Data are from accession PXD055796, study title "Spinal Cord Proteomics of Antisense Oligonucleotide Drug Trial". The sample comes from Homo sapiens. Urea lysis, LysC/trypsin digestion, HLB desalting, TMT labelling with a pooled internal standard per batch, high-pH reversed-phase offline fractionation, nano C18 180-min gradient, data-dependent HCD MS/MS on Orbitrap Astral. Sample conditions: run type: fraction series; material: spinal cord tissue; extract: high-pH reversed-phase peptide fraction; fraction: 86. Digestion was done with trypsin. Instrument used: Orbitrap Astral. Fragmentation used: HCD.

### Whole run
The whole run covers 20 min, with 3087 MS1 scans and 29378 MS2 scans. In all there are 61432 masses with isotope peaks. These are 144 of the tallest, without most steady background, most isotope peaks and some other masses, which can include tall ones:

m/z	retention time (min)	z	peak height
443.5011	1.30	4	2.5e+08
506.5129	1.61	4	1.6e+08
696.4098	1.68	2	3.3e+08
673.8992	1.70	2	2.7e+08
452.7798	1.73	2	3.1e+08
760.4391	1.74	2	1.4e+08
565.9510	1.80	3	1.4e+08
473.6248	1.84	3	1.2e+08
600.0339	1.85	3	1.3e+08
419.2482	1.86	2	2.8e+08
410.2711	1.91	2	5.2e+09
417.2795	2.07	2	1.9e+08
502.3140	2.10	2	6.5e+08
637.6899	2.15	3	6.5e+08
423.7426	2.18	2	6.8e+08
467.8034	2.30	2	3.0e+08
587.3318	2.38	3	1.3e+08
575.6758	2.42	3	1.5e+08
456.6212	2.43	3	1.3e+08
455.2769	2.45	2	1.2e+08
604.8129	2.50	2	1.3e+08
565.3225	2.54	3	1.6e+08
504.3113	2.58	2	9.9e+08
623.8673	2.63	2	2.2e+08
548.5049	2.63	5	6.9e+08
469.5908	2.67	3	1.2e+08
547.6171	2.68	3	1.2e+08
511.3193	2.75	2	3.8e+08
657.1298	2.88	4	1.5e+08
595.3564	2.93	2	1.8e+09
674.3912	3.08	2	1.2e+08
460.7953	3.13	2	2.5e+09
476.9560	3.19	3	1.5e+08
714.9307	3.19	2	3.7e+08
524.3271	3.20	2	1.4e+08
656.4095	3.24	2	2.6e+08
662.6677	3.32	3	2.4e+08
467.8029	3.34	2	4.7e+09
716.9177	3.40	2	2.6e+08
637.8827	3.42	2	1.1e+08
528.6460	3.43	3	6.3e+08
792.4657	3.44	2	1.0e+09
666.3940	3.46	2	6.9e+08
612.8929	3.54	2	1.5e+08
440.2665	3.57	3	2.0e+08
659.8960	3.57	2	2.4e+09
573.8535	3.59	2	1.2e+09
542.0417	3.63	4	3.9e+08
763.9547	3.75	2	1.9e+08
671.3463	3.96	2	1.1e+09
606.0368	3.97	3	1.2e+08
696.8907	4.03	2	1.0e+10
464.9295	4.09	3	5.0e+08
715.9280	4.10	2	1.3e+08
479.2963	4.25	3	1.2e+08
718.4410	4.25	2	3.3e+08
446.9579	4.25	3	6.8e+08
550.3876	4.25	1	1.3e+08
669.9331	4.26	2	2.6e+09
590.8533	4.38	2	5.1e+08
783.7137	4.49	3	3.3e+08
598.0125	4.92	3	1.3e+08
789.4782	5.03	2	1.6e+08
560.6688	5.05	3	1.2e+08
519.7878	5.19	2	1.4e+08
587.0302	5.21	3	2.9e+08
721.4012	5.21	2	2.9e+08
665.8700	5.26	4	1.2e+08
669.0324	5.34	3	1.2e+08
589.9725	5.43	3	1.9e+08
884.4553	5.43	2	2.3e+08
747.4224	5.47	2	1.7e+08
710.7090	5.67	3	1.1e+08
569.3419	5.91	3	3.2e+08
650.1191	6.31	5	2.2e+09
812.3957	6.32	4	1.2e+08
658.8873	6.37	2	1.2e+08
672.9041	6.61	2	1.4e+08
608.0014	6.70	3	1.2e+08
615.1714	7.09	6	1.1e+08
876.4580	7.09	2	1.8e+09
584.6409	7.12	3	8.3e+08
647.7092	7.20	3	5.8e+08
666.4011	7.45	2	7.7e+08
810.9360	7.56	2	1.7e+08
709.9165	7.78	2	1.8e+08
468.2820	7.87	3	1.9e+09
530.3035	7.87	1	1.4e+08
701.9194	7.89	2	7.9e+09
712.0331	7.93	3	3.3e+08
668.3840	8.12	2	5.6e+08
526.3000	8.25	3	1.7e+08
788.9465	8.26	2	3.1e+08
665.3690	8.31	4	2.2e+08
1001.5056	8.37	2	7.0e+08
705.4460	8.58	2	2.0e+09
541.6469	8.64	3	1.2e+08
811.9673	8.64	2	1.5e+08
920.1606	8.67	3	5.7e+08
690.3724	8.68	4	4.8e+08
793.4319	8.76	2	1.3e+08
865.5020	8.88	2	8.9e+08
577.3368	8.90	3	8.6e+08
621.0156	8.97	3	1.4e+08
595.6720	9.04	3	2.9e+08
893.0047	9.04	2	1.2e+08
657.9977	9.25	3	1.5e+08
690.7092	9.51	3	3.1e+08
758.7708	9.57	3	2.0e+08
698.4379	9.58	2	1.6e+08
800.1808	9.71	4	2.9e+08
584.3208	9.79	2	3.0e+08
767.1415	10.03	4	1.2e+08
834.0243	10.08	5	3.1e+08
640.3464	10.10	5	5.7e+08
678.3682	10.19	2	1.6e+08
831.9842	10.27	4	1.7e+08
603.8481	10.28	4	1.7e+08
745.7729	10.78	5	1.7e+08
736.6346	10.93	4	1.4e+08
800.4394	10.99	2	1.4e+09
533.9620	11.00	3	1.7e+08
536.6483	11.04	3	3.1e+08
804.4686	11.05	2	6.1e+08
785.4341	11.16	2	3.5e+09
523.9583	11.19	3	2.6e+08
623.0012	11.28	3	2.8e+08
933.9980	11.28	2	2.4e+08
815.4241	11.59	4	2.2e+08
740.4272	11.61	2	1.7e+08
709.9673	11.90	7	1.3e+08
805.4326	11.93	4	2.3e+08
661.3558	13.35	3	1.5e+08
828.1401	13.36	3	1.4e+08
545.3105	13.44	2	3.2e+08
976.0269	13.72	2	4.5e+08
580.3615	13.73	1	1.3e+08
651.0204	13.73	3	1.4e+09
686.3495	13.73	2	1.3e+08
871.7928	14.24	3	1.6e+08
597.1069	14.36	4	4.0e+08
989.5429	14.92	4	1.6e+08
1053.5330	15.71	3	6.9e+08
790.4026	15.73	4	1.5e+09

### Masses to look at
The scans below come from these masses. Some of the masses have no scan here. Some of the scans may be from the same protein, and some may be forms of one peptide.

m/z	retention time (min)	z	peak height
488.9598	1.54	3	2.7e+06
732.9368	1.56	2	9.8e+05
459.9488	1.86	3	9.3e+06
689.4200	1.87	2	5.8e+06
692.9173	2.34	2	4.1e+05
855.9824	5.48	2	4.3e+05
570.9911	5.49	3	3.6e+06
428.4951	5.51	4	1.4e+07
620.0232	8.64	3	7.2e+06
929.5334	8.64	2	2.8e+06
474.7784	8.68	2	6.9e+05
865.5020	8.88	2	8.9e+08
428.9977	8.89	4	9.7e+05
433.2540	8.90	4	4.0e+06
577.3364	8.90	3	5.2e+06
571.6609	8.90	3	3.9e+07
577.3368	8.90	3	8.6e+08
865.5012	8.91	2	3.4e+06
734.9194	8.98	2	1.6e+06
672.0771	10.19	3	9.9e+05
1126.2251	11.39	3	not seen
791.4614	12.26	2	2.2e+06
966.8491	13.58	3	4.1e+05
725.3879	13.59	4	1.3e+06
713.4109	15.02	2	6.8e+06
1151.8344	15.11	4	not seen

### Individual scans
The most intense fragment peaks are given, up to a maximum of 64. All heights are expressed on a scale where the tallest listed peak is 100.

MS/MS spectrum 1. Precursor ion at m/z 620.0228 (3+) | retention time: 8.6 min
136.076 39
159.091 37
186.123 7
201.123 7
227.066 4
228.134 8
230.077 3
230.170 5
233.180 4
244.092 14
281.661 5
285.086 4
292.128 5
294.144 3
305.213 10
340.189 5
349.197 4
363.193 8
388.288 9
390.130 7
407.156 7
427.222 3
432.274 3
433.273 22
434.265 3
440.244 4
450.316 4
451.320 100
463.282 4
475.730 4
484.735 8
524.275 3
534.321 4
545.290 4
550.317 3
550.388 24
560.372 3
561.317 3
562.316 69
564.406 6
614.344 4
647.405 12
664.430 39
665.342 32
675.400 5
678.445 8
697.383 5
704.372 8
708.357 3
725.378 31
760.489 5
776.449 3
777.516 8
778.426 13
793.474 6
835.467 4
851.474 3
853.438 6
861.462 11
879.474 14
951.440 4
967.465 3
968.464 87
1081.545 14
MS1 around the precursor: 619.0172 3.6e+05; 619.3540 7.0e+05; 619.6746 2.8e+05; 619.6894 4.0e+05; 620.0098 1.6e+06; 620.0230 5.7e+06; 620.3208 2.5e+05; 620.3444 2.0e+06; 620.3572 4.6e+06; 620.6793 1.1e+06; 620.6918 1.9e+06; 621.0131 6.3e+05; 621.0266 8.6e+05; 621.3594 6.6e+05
Best candidate: [TMTpro]-QEYQDLLNVK[TMTpro]
Probability: 99%
Peak assignments: imm(Y) at 136.076 | internal LN at 228.134 | internal QD at 244.092 | internal YQ at 292.128 | tag ion at 305.213 | internal YQD at 407.156 | b1+ at 433.273 | y1+ at 451.320 | a2+ at 534.321 | b2-NH3+ at 545.290 | y2+ at 550.388 | b2+ at 562.316 | precursor-NH3+++ at 614.344 | y3-NH3+ at 647.405 | y3+ at 664.430 | a3+ at 697.383 | b3-NH3+ at 708.357 | b3+ at 725.378 | y4-NH3+ at 760.489 | y4+ at 777.516 | b4+ at 853.438 | b5-NH3+ at 951.440 | b5+ at 968.464 | b6+ at 1081.545

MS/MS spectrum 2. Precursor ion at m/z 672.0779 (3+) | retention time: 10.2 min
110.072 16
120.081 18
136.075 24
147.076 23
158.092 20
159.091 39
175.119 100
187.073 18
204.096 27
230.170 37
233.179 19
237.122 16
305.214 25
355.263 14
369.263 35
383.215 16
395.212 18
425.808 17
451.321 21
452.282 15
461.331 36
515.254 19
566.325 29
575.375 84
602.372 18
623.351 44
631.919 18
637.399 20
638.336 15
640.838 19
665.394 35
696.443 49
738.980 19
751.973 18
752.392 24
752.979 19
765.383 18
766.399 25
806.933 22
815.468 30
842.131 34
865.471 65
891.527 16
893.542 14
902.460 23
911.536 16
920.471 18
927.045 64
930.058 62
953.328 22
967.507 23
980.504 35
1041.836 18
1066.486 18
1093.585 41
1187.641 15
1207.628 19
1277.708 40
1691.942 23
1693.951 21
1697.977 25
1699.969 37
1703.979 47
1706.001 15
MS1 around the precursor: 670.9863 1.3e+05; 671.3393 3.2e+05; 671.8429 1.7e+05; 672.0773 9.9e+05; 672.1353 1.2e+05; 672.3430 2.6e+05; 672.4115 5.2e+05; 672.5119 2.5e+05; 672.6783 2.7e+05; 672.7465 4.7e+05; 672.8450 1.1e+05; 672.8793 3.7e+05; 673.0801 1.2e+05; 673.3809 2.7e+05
Best candidate: [TMTpro]-K[TMTpro]LALDIEIATYR
Probability: 65%
Lower-ranked matches: [TMTpro]-K[TMTpro]LALDLEIATYR (35%)
Peak assignments (first sequence): imm(Y) at 136.075 | y1-NH3+ at 158.092 | y1+ at 175.119 | tag ion at 305.214 | b1++ at 369.263 | b2++ at 425.808 | b5++ at 575.375 | y5+ at 623.351 | b6++ at 631.919 | b7++ at 696.443 | y6+ at 752.392 | b8++ at 752.979 | y7+ at 865.471 | b11-H2O++ at 911.536 | y8+ at 980.504 | y9+ at 1093.585 | y11+ at 1277.708

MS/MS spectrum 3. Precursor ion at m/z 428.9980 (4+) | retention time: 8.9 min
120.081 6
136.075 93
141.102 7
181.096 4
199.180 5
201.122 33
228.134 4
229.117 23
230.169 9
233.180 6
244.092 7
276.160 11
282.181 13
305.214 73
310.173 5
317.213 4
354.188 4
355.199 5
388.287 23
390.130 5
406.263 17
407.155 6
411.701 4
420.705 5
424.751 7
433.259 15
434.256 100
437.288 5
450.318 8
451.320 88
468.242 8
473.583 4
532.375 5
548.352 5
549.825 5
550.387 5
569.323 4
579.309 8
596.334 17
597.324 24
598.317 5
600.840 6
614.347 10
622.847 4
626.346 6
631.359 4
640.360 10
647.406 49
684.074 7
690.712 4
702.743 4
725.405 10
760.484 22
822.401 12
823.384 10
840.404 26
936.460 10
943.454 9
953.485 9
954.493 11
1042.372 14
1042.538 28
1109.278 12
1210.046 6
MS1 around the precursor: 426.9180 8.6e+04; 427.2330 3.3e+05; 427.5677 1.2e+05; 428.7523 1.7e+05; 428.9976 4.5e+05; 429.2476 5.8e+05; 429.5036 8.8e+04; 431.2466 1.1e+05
Best candidate: [TMTpro]-EYQDLLN[Ammonia-loss]VK[TMTpro]
Probability: 75%
Lower-ranked matches: something else (25%)
Peak assignments: imm(Y) at 136.075 | internal DL-CO at 201.122 | internal DL at 229.117 | internal QD at 244.092 | tag ion at 305.214 | internal LN[Ammonia-loss]V at 310.173 | a1+ at 406.263 | internal YQD at 407.155 | b1+ at 434.256 | y5++ at 437.288 | y1+ at 451.320 | y2-H2O+ at 532.375 | y7-H2O++ at 549.825 | y2+ at 550.387 | a2+ at 569.323 | b2-H2O+ at 579.309 | b2+ at 597.324 | y8-H2O++ at 631.359 | y8++ at 640.360 | y3+ at 647.406 | y4+ at 760.484 | b4-H2O+ at 822.401 | b4-NH3+ at 823.384 | b4+ at 840.404 | b5-NH3+ at 936.460 | b5+ at 953.485 | b5+ 13C at 954.493

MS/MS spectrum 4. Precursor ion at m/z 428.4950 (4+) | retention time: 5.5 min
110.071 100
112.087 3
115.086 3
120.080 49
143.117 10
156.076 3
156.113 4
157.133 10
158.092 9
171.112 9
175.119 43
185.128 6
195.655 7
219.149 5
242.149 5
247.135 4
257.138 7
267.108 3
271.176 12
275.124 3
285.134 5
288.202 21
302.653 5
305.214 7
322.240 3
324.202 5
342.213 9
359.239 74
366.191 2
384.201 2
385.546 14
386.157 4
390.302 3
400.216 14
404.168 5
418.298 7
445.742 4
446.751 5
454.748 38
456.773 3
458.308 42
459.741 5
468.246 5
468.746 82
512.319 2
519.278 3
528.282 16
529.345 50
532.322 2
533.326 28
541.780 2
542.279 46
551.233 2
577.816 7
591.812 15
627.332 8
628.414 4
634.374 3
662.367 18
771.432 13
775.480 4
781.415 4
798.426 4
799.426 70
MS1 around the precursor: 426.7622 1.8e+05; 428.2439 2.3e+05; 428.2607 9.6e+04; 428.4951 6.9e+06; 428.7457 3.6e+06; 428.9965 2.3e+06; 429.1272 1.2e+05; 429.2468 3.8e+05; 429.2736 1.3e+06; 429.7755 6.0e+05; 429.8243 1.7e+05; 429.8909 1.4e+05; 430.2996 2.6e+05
Best candidate: [TMTpro]-IDEHHFVAVALR
Probability: 99%
Peak assignments: imm(H) at 110.071 | imm(R-NH3) at 112.087 | imm(F) at 120.080 | internal VA-CO at 143.117 | internal AL-CO at 157.133 | y1-NH3+ at 158.092 | internal VA at 171.112 | y1+ at 175.119 | internal AL at 185.128 | internal AVA at 242.149 | internal HF-CO at 257.138 | internal EH at 267.108 | y2-NH3+ at 271.176 | internal HH at 275.124 | internal HF at 285.134 | y2+ at 288.202 | tag ion at 305.214 | y3-NH3+ at 342.213 | y3+ at 359.239 | internal HFV at 384.201 | internal EHH-H2O at 386.157 | a1+ at 390.302 | b4++ at 400.216 | internal EHH at 404.168 | b1+ at 418.298 | y8++ at 456.773 | y4+ at 458.308 | b5-H2O++ at 459.741 | b5++ at 468.746 | y5-NH3+ at 512.319 | y5+ at 529.345 | b2+ at 533.326 | b6++ at 542.279 | internal EHHF at 551.233 | b7++ at 591.812 | b8++ at 627.332 | y6+ at 628.414 | a3+ at 634.374 | b3+ at 662.367 | a4+ at 771.432 | y7+ at 775.480 | b4-H2O+ at 781.415 | b4+ at 799.426

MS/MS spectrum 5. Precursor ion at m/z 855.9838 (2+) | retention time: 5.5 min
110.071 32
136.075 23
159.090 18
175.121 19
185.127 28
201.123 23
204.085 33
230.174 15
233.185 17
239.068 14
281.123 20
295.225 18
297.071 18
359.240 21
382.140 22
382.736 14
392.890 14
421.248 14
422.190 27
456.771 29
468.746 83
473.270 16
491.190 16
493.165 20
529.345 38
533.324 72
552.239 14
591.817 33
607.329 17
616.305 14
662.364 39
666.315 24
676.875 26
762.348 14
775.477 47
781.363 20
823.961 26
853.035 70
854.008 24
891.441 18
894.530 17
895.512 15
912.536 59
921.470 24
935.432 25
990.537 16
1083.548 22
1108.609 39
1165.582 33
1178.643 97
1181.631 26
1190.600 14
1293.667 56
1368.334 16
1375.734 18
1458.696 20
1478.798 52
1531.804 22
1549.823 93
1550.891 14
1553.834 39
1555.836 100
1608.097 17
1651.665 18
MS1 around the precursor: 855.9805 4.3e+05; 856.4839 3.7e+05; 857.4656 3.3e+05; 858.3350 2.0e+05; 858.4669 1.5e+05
The same neutral mass as scan 4, in a different charge state and at about the same time. Shared peaks include scan 4's b2+, b3+, b7++, y1+, y3+, y5+, y7+ and y8++.
Best candidate: [TMTpro]-IDEHHFVAVALR
Probability: 99%
Peak assignments: imm(H) at 110.071 | y1+ at 175.121 | y3+ at 359.240 | internal HHF at 422.190 | y8++ at 456.771 | y5+ at 529.345 | b2+ at 533.324 | b7++ at 591.817 | b3+ at 662.364 | b9++ at 676.875 | y7+ at 775.477 | y8-NH3+ at 895.512 | y8+ at 912.536 | b6+ at 1083.548 | y10+ at 1178.643 | y11+ at 1293.667

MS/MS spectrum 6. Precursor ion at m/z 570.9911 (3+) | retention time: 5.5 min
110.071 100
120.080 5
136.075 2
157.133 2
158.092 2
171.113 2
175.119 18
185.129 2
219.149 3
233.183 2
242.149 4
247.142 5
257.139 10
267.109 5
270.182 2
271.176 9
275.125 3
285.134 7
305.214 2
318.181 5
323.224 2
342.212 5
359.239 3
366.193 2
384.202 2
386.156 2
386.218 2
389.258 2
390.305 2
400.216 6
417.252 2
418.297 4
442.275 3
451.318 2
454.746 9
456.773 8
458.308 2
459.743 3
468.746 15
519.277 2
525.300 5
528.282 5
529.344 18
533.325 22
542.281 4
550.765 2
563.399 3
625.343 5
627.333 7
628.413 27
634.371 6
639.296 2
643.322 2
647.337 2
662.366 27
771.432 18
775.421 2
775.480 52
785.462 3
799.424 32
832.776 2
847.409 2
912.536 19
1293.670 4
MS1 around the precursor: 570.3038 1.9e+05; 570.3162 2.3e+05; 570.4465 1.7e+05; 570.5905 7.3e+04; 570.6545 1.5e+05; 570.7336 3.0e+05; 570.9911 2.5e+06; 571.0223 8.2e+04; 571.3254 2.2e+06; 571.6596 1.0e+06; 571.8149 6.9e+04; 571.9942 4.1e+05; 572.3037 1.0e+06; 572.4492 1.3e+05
The same neutral mass as scan 4, at another charge and at about the same time. The peaks in common include that scan's b8++, y1+, y3+, y4+, y5+, y6+, y7+ and y8++.
Best candidate: [TMTpro]-IDEHHFVAVALR
Probability: 99%
Peak assignments: imm(H) at 110.071 | imm(F) at 120.080 | internal AL-CO at 157.133 | y1-NH3+ at 158.092 | internal VA at 171.113 | y1+ at 175.119 | internal AL at 185.129 | internal FV-CO at 219.149 | internal AVA at 242.149 | internal FV at 247.142 | internal HF-CO at 257.139 | internal EH at 267.109 | internal VAV at 270.182 | y2-NH3+ at 271.176 | internal HH at 275.125 | internal HF at 285.134 | tag ion at 305.214 | internal FVA at 318.181 | y3-NH3+ at 342.212 | y3+ at 359.239 | internal HFV at 384.202 | a1+ at 390.305 | b4++ at 400.216 | internal FVAV at 417.252 | b1+ at 418.297 | y8++ at 456.773 | y4+ at 458.308 | b5-H2O++ at 459.743 | b5++ at 468.746 | y9++ at 525.300 | y5+ at 529.344 | b2+ at 533.325 | b6++ at 542.281 | b8++ at 627.333 | y6+ at 628.413 | a3+ at 634.371 | y11++ at 647.337 | b3+ at 662.366 | a4+ at 771.432 | y7+ at 775.480 | b4+ at 799.424 | y8+ at 912.536 | y11+ at 1293.670

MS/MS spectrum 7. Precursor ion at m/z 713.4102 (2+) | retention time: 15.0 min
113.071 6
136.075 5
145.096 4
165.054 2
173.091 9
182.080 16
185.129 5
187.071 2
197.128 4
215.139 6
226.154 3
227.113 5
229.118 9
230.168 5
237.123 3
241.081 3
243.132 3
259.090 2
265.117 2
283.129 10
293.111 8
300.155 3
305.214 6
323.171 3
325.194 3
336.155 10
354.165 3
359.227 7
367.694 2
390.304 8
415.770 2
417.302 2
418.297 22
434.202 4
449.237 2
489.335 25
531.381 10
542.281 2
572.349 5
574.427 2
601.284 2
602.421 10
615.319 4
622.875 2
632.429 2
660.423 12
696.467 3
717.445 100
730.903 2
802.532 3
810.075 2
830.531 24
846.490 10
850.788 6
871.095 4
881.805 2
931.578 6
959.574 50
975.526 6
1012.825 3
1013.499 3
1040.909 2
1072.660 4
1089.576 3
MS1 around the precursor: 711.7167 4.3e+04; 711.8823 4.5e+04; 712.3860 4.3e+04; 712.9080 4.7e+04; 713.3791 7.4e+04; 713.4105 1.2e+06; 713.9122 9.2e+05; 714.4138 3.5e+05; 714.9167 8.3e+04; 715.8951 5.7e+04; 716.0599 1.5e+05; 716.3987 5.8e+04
Best candidate: [TMTpro]-LALDIEIATY
Probability: 65%
Lower-ranked matches: [TMTpro]-LALDLEIATY (35%)
Peak assignments (first sequence): imm(Y) at 136.075 | internal AT-CO at 145.096 | internal AT at 173.091 | y1+ at 182.080 | internal AL at 185.129 | internal IE-CO at 215.139 | internal LD at 229.118 | internal IE at 243.132 | y2-H2O+ at 265.117 | y2+ at 283.129 | internal ALD at 300.155 | tag ion at 305.214 | y3-H2O+ at 336.155 | y3+ at 354.165 | a1+ at 390.304 | b1+ at 418.297 | y4-H2O+ at 449.237 | b2+ at 489.335 | a3+ at 574.427 | b3+ at 602.421 | b4+ at 717.445 | a5+ at 802.532 | b5+ at 830.531 | a6+ at 931.578 | b6+ at 959.574 | b7+ at 1072.660

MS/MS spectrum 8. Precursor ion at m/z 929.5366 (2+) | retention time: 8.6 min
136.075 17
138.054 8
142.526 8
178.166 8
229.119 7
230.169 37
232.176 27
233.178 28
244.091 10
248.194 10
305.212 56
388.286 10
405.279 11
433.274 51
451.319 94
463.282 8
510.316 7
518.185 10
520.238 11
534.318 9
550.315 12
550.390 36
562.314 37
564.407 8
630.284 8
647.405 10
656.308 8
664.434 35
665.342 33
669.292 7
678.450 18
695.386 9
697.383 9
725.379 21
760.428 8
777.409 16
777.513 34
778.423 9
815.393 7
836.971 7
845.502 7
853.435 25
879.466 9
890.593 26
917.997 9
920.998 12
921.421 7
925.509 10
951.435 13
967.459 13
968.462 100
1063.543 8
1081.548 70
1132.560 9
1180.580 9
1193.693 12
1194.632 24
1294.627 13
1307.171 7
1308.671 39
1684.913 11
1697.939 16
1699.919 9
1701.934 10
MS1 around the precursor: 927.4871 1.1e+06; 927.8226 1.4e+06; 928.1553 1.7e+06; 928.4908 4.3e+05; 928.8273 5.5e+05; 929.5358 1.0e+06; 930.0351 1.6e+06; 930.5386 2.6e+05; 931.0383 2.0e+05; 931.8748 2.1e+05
Same neutral mass as scan 1, at another charge and at about the same time. The peaks in common include scan 1's b3+, b4+, b5+, b6+, y1+, y2+, y3+ and y4+.
Best candidate: [TMTpro]-QEYQDLLNVK[TMTpro]
Probability: 90%
Peak assignments: imm(Y) at 136.075 | internal DL at 229.119 | internal QD at 244.091 | tag ion at 305.212 | a1+ at 405.279 | b1+ at 433.274 | y1+ at 451.319 | internal YQDL at 520.238 | a2+ at 534.318 | y2+ at 550.390 | b2+ at 562.314 | y3-NH3+ at 647.405 | y3+ at 664.434 | a3+ at 697.383 | b3+ at 725.379 | y4+ at 777.513 | b4+ at 853.435 | y5+ at 890.593 | b5-NH3+ at 951.435 | b5+ at 968.462 | b6-H2O+ at 1063.543 | b6+ at 1081.548 | b7+ at 1194.632 | b8+ at 1308.671

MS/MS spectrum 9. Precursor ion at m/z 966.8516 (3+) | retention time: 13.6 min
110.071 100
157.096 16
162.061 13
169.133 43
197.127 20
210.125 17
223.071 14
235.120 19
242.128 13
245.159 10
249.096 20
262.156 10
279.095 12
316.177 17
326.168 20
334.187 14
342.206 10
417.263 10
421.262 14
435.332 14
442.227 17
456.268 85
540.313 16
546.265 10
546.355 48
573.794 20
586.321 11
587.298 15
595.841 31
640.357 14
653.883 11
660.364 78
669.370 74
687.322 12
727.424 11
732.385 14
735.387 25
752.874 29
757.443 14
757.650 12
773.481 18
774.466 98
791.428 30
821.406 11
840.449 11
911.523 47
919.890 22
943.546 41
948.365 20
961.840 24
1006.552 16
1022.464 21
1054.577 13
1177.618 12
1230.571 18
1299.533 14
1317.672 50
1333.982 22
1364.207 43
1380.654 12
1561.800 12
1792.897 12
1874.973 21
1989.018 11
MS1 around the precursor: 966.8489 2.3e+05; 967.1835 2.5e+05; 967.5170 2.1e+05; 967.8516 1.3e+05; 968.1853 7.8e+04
Best candidate: [TMTpro]-LQVEHPVTEMITGTDLVEWQLR
Probability: 90%
Peak assignments: imm(H) at 110.071 | internal PV-CO at 169.133 | internal PV at 197.127 | internal HP at 235.120 | internal HPV at 334.187 | b5++ at 456.268 | b2+ at 546.355 | b8-H2O++ at 595.841 | b9-H2O++ at 660.364 | b9++ at 669.370 | b4-NH3+ at 757.443 | b4+ at 774.466 | b11++ at 791.428 | b5+ at 911.523 | y11+ at 1317.672 | y13+ at 1561.800

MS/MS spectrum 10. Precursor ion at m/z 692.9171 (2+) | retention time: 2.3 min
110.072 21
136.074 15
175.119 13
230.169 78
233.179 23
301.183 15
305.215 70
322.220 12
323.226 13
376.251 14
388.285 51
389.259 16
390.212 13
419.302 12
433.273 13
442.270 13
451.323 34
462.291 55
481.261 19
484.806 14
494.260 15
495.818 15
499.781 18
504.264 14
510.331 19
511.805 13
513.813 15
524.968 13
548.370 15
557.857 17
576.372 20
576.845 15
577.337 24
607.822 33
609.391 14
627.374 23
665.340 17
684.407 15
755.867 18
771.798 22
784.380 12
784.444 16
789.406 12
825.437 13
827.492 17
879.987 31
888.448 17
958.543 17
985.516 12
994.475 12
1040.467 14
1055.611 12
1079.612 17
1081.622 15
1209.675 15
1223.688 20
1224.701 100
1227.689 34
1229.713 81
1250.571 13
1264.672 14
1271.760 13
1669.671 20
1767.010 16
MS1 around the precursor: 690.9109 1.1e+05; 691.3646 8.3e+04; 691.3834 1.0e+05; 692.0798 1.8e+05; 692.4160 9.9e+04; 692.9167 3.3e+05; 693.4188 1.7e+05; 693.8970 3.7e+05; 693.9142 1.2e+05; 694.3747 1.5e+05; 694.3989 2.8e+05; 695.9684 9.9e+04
Best candidate: [TMTpro]-ASLTQEK[TMTpro]
Probability: 80%
Lower-ranked matches: something else (20%)
Peak assignments: tag ion at 305.215 | b1+ at 376.251 | y1+ at 451.323 | a3+ at 548.370 | b3+ at 576.372 | precursor-NH3++ at 684.407

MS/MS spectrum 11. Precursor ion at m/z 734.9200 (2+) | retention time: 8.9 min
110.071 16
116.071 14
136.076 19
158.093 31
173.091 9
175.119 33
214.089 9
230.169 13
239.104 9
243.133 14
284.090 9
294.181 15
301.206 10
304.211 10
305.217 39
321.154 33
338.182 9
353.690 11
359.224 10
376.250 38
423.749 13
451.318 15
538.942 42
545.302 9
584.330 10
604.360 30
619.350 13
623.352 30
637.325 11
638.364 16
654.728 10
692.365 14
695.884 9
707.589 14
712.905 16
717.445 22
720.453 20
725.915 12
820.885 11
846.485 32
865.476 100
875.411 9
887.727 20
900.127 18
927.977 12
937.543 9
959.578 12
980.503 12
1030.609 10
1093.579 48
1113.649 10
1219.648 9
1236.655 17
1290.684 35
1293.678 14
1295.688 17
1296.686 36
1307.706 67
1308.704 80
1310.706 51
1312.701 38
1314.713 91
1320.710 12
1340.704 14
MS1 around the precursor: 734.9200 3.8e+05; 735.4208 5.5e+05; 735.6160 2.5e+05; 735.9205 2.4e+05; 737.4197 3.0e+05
Best candidate: [TMTpro]-ALDIEIATYR
Probability: 65%
Lower-ranked matches: [TMTpro]-ALDLEIATYR (35%)
Peak assignments (first sequence): imm(Y) at 136.076 | y1-NH3+ at 158.093 | y1+ at 175.119 | tag ion at 305.217 | y2-NH3+ at 321.154 | y2+ at 338.182 | b1+ at 376.250 | b3+ at 604.360 | y5+ at 623.352 | b4+ at 717.445 | precursor-H2O++ at 725.915 | b5+ at 846.485 | y7+ at 865.476 | b6+ at 959.578 | y8+ at 980.503 | b7+ at 1030.609 | y9+ at 1093.579 | b8-H2O+ at 1113.649

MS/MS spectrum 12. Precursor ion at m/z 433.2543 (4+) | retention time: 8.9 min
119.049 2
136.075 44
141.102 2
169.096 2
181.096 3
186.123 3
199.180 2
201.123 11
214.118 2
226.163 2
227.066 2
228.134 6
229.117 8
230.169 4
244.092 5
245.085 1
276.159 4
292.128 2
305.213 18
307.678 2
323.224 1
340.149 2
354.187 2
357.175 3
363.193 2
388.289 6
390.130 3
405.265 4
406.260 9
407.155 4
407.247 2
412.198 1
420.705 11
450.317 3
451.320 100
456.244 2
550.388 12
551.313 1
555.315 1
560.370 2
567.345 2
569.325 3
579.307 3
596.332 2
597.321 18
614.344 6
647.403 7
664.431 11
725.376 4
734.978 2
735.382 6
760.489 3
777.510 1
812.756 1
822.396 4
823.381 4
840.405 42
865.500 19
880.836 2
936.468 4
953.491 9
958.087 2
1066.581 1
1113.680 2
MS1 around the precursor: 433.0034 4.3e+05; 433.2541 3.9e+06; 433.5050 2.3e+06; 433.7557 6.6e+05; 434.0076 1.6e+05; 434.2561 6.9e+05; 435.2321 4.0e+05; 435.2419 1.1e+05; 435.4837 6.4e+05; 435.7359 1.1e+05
Relative to scan 1, this peptide measures about 128.06 Da lighter. Shared peaks include that scan's y1+, y2+, y3+ and y4+. Moved by the same mass: that scan's b3+ to 597.321 (b2+ here), b4+ to 725.376 (b3+ here), b5+ to 840.405 (b4+ here), b6+ to 953.491 (b5+ here).
Best candidate: [TMTpro]-EYQDLLNVK[TMTpro]
Probability: 99%
Peak assignments: imm(Y) at 136.075 | internal NV-CO at 186.123 | internal DL-CO at 201.123 | internal NV at 214.118 | y1++ at 226.163 | internal LN at 228.134 | internal DL at 229.117 | internal QD at 244.092 | internal YQ at 292.128 | tag ion at 305.213 | internal QDL at 357.175 | a1+ at 406.260 | internal YQD at 407.155 | y1+ at 451.320 | internal DLLN at 456.244 | y2+ at 550.388 | y7++ at 567.345 | a2+ at 569.325 | b2-H2O+ at 579.307 | b2+ at 597.321 | y3-NH3+ at 647.403 | y3+ at 664.431 | b3+ at 725.376 | y4-NH3+ at 760.489 | y4+ at 777.510 | b4-H2O+ at 822.396 | b4-NH3+ at 823.381 | b4+ at 840.405 | precursor++ at 865.500 | b5-NH3+ at 936.468 | b5+ at 953.491 | b6+ at 1066.581

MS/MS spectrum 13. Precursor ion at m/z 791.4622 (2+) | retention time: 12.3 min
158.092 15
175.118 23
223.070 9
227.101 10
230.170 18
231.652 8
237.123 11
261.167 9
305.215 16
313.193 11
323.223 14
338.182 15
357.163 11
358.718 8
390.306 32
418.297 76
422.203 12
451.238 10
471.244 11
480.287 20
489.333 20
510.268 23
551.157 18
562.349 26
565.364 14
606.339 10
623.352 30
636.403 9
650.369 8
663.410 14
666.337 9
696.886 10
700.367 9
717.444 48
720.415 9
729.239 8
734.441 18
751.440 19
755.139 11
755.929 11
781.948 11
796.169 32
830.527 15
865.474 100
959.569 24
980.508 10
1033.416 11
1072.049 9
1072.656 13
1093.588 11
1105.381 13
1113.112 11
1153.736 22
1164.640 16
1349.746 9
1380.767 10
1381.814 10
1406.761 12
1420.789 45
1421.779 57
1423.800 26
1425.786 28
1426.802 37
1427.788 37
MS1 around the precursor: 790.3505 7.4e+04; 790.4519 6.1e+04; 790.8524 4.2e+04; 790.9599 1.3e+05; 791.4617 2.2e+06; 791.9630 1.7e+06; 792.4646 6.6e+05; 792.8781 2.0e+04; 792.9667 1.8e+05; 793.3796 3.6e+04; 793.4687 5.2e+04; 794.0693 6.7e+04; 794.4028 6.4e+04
Best candidate: [TMTpro]-LALDIEIATYR
Probability: 70%
Lower-ranked matches: [TMTpro]-LALDLEIATYR (30%)
Peak assignments (first sequence): y1-NH3+ at 158.092 | y1+ at 175.118 | tag ion at 305.215 | y2+ at 338.182 | a1+ at 390.306 | b1+ at 418.297 | y3-NH3+ at 422.203 | internal LDIE at 471.244 | b2+ at 489.333 | y4+ at 510.268 | y5+ at 623.352 | b4+ at 717.444 | b5+ at 830.527 | y7+ at 865.474 | b6+ at 959.569 | y8+ at 980.508 | b7+ at 1072.656 | y9+ at 1093.588

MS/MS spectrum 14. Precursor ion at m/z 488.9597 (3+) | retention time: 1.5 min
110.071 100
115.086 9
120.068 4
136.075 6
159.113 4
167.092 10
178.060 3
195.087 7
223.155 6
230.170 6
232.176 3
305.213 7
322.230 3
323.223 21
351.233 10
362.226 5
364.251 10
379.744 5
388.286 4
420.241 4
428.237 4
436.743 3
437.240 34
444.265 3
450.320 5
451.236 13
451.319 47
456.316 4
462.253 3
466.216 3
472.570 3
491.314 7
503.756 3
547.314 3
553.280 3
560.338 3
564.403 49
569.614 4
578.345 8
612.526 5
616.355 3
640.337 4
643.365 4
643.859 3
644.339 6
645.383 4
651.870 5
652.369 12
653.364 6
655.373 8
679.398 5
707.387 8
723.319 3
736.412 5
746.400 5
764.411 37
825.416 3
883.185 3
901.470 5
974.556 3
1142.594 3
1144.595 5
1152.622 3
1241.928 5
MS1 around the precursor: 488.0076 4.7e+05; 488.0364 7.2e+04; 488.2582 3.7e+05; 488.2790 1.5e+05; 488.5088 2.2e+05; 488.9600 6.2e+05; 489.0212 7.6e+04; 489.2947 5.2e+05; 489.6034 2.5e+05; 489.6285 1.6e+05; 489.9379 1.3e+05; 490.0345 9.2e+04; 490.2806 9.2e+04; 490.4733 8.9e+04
Best candidate: [TMTpro]-SVSEGHLK[TMTpro]
Probability: 99%
Peak assignments: imm(H) at 110.071 | internal GH-CO at 167.092 | internal GH at 195.087 | tag ion at 305.213 | y3++ at 351.233 | a1+ at 364.251 | y4++ at 379.744 | y5++ at 444.265 | b6++ at 451.236 | y1+ at 451.319 | b2+ at 491.314 | b3-H2O+ at 560.338 | y2+ at 564.403 | b3+ at 578.345 | b4+ at 707.387 | a5+ at 736.412 | b5-H2O+ at 746.400 | b5+ at 764.411 | b6+ at 901.470 | y6+ at 974.556

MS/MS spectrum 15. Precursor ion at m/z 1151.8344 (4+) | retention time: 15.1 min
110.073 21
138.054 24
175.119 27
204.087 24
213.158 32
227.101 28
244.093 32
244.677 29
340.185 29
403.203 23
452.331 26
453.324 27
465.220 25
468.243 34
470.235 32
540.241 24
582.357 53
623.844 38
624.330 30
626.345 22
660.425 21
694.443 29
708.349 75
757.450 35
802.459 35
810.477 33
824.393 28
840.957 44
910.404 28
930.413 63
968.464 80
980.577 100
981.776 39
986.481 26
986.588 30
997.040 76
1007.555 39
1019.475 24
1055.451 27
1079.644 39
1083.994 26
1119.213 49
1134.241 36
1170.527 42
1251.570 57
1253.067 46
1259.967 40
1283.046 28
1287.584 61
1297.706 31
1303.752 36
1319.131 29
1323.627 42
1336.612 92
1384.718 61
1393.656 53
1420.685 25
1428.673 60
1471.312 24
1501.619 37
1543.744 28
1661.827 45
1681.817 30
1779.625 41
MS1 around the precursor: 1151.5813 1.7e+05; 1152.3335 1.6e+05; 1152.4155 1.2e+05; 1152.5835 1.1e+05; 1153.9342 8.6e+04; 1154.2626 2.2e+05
Best candidate: [TMTpro]-DSSNPYPNFNFNISHQGDYAVLAAEPELQVGIDIMK[TMTpro] via the M+2 peak
Probability: 85%
Lower-ranked matches: something else (15%)
Peak assignments: imm(H) at 110.073 | internal PEL at 340.185 | internal PELQ at 468.243 | y2+ at 582.357 | internal PELQVG at 624.330 | b4+ at 708.349 | y4+ at 810.477 | b6+ at 968.464 | y6+ at 980.577 | y7+ at 1079.644 | b16++ at 1083.994 | b19++ at 1251.570 | y9-NH3+ at 1303.752 | b21++ at 1336.612 | b23++ at 1428.673

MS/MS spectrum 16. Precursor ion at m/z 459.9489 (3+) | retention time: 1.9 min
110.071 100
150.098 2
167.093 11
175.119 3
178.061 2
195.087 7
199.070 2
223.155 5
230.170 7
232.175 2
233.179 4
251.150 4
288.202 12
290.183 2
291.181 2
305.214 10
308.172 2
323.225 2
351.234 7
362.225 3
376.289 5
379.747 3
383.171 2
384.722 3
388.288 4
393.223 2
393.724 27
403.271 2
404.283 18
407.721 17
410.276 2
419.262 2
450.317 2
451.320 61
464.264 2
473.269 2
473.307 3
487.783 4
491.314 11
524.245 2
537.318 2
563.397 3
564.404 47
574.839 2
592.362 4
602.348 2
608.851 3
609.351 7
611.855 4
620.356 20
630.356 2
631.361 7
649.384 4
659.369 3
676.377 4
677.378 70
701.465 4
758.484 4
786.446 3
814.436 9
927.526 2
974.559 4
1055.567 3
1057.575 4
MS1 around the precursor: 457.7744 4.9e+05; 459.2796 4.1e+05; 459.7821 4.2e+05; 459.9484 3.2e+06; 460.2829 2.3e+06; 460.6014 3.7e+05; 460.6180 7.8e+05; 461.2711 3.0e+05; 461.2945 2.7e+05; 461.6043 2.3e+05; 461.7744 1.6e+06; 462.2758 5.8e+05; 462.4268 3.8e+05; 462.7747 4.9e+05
Relative to scan 14, this peptide measures about 87.03 Da lighter. Shared peaks include scan 14's y1+, y2+, y3++, y4++ and y6+. Shifted by that mass: scan 14's b2+ to 404.283 (b1+ here), b3+ to 491.314 (b2+ here), b4+ to 620.356 (b3+ here), b5+ to 677.378 (b4+ here), b6+ to 814.436 (b5+ here).
Best candidate: [TMTpro]-VSEGHLK[TMTpro]
Probability: 99%
Peak assignments: imm(H) at 110.071 | internal GH-CO at 167.093 | internal GH at 195.087 | internal HL-CO at 223.155 | internal HL at 251.150 | tag ion at 305.214 | internal GHL at 308.172 | y3++ at 351.234 | a1+ at 376.289 | y4++ at 379.747 | b1+ at 404.283 | b5++ at 407.721 | y1+ at 451.320 | b6++ at 464.264 | b2-H2O+ at 473.307 | y6++ at 487.783 | b2+ at 491.314 | y2+ at 564.404 | a3+ at 592.362 | b3-H2O+ at 602.348 | b3+ at 620.356 | a4+ at 649.384 | b4-H2O+ at 659.369 | b4+ at 677.378 | y3+ at 701.465 | y4+ at 758.484 | a5+ at 786.446 | b5+ at 814.436 | b6+ at 927.526 | y6+ at 974.559

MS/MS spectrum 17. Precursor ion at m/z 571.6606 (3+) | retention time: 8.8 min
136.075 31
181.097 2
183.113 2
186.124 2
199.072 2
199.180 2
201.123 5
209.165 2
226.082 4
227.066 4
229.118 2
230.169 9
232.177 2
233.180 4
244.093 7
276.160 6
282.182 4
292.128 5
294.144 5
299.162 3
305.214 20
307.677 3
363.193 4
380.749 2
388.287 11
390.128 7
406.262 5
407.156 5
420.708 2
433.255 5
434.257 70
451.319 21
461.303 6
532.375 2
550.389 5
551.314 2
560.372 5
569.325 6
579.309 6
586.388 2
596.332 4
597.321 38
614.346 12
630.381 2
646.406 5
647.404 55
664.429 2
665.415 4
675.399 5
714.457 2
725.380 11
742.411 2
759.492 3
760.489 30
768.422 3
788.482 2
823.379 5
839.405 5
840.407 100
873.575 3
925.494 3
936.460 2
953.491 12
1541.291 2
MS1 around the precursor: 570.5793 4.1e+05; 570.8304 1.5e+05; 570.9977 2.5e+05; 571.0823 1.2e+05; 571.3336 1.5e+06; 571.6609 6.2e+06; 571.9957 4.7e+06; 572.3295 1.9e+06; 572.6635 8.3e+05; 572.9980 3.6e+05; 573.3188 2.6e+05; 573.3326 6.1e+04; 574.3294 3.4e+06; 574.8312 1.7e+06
Against scan 12, the neutral mass is about 17.03 Da lighter. The peaks in common include that scan's b2+, b3+, b4+, b5+, y1+ and y2+. Shifted by that mass: that scan's y3+ to 647.404, y4+ to 760.489.
Best candidate: [TMTpro]-EYQDLLN[Ammonia-loss]VK[TMTpro]
Probability: 75%
Lower-ranked matches: something else (25%)
Peak assignments: imm(Y) at 136.075 | internal DL-CO at 201.123 | internal DL at 229.118 | internal QD at 244.093 | internal YQ at 292.128 | tag ion at 305.214 | y4++ at 380.749 | a1+ at 406.262 | internal YQD at 407.156 | b1+ at 434.257 | y1+ at 451.319 | y2-H2O+ at 532.375 | y2+ at 550.389 | a2+ at 569.325 | b2-H2O+ at 579.309 | b2+ at 597.321 | y3-NH3+ at 630.381 | y3+ at 647.404 | b3+ at 725.380 | y4+ at 760.489 | b4-NH3+ at 823.379 | b4+ at 840.407 | y5+ at 873.575 | a5+ at 925.494 | b5-NH3+ at 936.460 | b5+ at 953.491

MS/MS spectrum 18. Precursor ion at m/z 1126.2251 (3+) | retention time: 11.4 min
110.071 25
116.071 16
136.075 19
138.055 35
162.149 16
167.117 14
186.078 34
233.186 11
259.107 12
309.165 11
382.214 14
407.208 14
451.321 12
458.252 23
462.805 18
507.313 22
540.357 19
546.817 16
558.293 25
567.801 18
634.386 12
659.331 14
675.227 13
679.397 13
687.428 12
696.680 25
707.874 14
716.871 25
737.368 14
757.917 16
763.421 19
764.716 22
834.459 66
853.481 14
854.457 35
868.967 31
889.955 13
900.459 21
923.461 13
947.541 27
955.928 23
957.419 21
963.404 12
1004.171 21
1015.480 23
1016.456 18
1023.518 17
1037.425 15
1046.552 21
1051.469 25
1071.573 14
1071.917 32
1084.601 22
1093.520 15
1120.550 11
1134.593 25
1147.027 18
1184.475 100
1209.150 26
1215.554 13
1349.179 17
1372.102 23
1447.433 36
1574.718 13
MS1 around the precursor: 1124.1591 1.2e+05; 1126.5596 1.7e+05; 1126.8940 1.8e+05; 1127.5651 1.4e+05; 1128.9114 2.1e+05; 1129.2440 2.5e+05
Best candidate: [TMTpro]-TSAAQAIHPGC[Carbamidomethyl]GFLSENMEFAELC[Carbamidomethyl]K[TMTpro]
Probability: 90%
Peak assignments: imm(H) at 110.071 | y1+ at 451.321 | b5+ at 763.421 | b6+ at 834.459 | y4+ at 853.481 | b7+ at 947.541 | y6+ at 1071.573 | b8+ at 1084.601 | precursor-NH3+++ at 1120.550 | y17++ at 1147.027 | y18++ at 1215.554

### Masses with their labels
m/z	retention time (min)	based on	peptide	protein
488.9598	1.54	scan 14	[TMTpro]-SVSEGHLK[TMTpro]	GFAP
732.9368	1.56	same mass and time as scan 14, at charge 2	[TMTpro]-SVSEGHLK[TMTpro]	GFAP
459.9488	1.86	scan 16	[TMTpro]-VSEGHLK[TMTpro]	GFAP
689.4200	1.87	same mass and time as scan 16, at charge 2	[TMTpro]-VSEGHLK[TMTpro]	GFAP
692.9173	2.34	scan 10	[TMTpro]-ASLTQEK[TMTpro] (uncertain)	ME1, if the peptide is right
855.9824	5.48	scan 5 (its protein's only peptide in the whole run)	[TMTpro]-IDEHHFVAVALR	AASDHPPT (rests on one peptide)
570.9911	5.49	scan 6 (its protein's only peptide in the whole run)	[TMTpro]-IDEHHFVAVALR	AASDHPPT (rests on one peptide)
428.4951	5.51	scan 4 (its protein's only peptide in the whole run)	[TMTpro]-IDEHHFVAVALR	AASDHPPT (rests on one peptide)
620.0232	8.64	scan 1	[TMTpro]-QEYQDLLNVK[TMTpro]	GFAP
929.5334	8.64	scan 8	[TMTpro]-QEYQDLLNVK[TMTpro]	GFAP
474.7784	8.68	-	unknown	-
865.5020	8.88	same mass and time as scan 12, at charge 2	[TMTpro]-EYQDLLNVK[TMTpro]	GFAP (or a close relative)
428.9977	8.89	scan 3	[TMTpro]-EYQDLLN[Ammonia-loss]VK[TMTpro] (uncertain)	GFAP (or a close relative), if the peptide is right
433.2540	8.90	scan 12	[TMTpro]-EYQDLLNVK[TMTpro]	GFAP (or a close relative)
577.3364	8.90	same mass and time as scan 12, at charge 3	[TMTpro]-EYQDLLNVK[TMTpro]	GFAP (or a close relative)
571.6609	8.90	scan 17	[TMTpro]-EYQDLLN[Ammonia-loss]VK[TMTpro] (uncertain)	GFAP (or a close relative), if the peptide is right
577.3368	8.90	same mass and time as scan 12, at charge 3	[TMTpro]-EYQDLLNVK[TMTpro]	GFAP (or a close relative)
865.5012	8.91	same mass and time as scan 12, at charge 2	[TMTpro]-EYQDLLNVK[TMTpro]	GFAP (or a close relative)
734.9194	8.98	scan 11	[TMTpro]-ALDIEIATYR (I or L uncertain)	GFAP (or a close relative)
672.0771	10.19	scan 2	[TMTpro]-K[TMTpro]LALDIEIATYR (I or L uncertain)	GFAP (or a close relative)
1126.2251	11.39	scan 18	[TMTpro]-TSAAQAIHPGC[Carbamidomethyl]GFLSENMEFAELC[Carbamidomethyl]K[TMTpro]	MCCC1
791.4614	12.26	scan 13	[TMTpro]-LALDIEIATYR (I or L uncertain)	GFAP (or a close relative)
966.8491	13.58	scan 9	[TMTpro]-LQVEHPVTEMITGTDLVEWQLR	MCCC1
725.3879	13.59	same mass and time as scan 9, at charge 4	[TMTpro]-LQVEHPVTEMITGTDLVEWQLR	MCCC1
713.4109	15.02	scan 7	[TMTpro]-LALDIEIATY (I or L uncertain)	GFAP (or a close relative)
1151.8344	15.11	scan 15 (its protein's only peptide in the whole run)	[TMTpro]-DSSNPYPNFNFNISHQGDYAVLAAEPELQVGIDIMK[TMTpro] via the M+2 peak	AASDHPPT (rests on one peptide)

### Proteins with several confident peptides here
- Scans 1, 2, 7, 8, 11, 12, 13, 14 and 16: 8 peptides of Glial fibrillary acidic protein (GFAP, P14136). These scans cover residues 347-367 and 398-405 of its 432 residues. 5 of the peptides could also come from a close relative. Scans 3 and 17 may belong here too.
- Scans 4, 5, 6 and 15: 2 peptides of L-aminoadipate-semialdehyde dehydrogenase-phosphopantetheinyl transferase (AASDHPPT, Q9NRN7). These scans cover residues 97-132 and 235-246 of its 309 residues.
- Scans 9 and 18: 2 peptides of Methylcrotonoyl-CoA carboxylase subunit alpha, mitochondrial (MCCC1, Q96RQ3). These scans cover residues 119-143 and 340-361 of its 725 residues.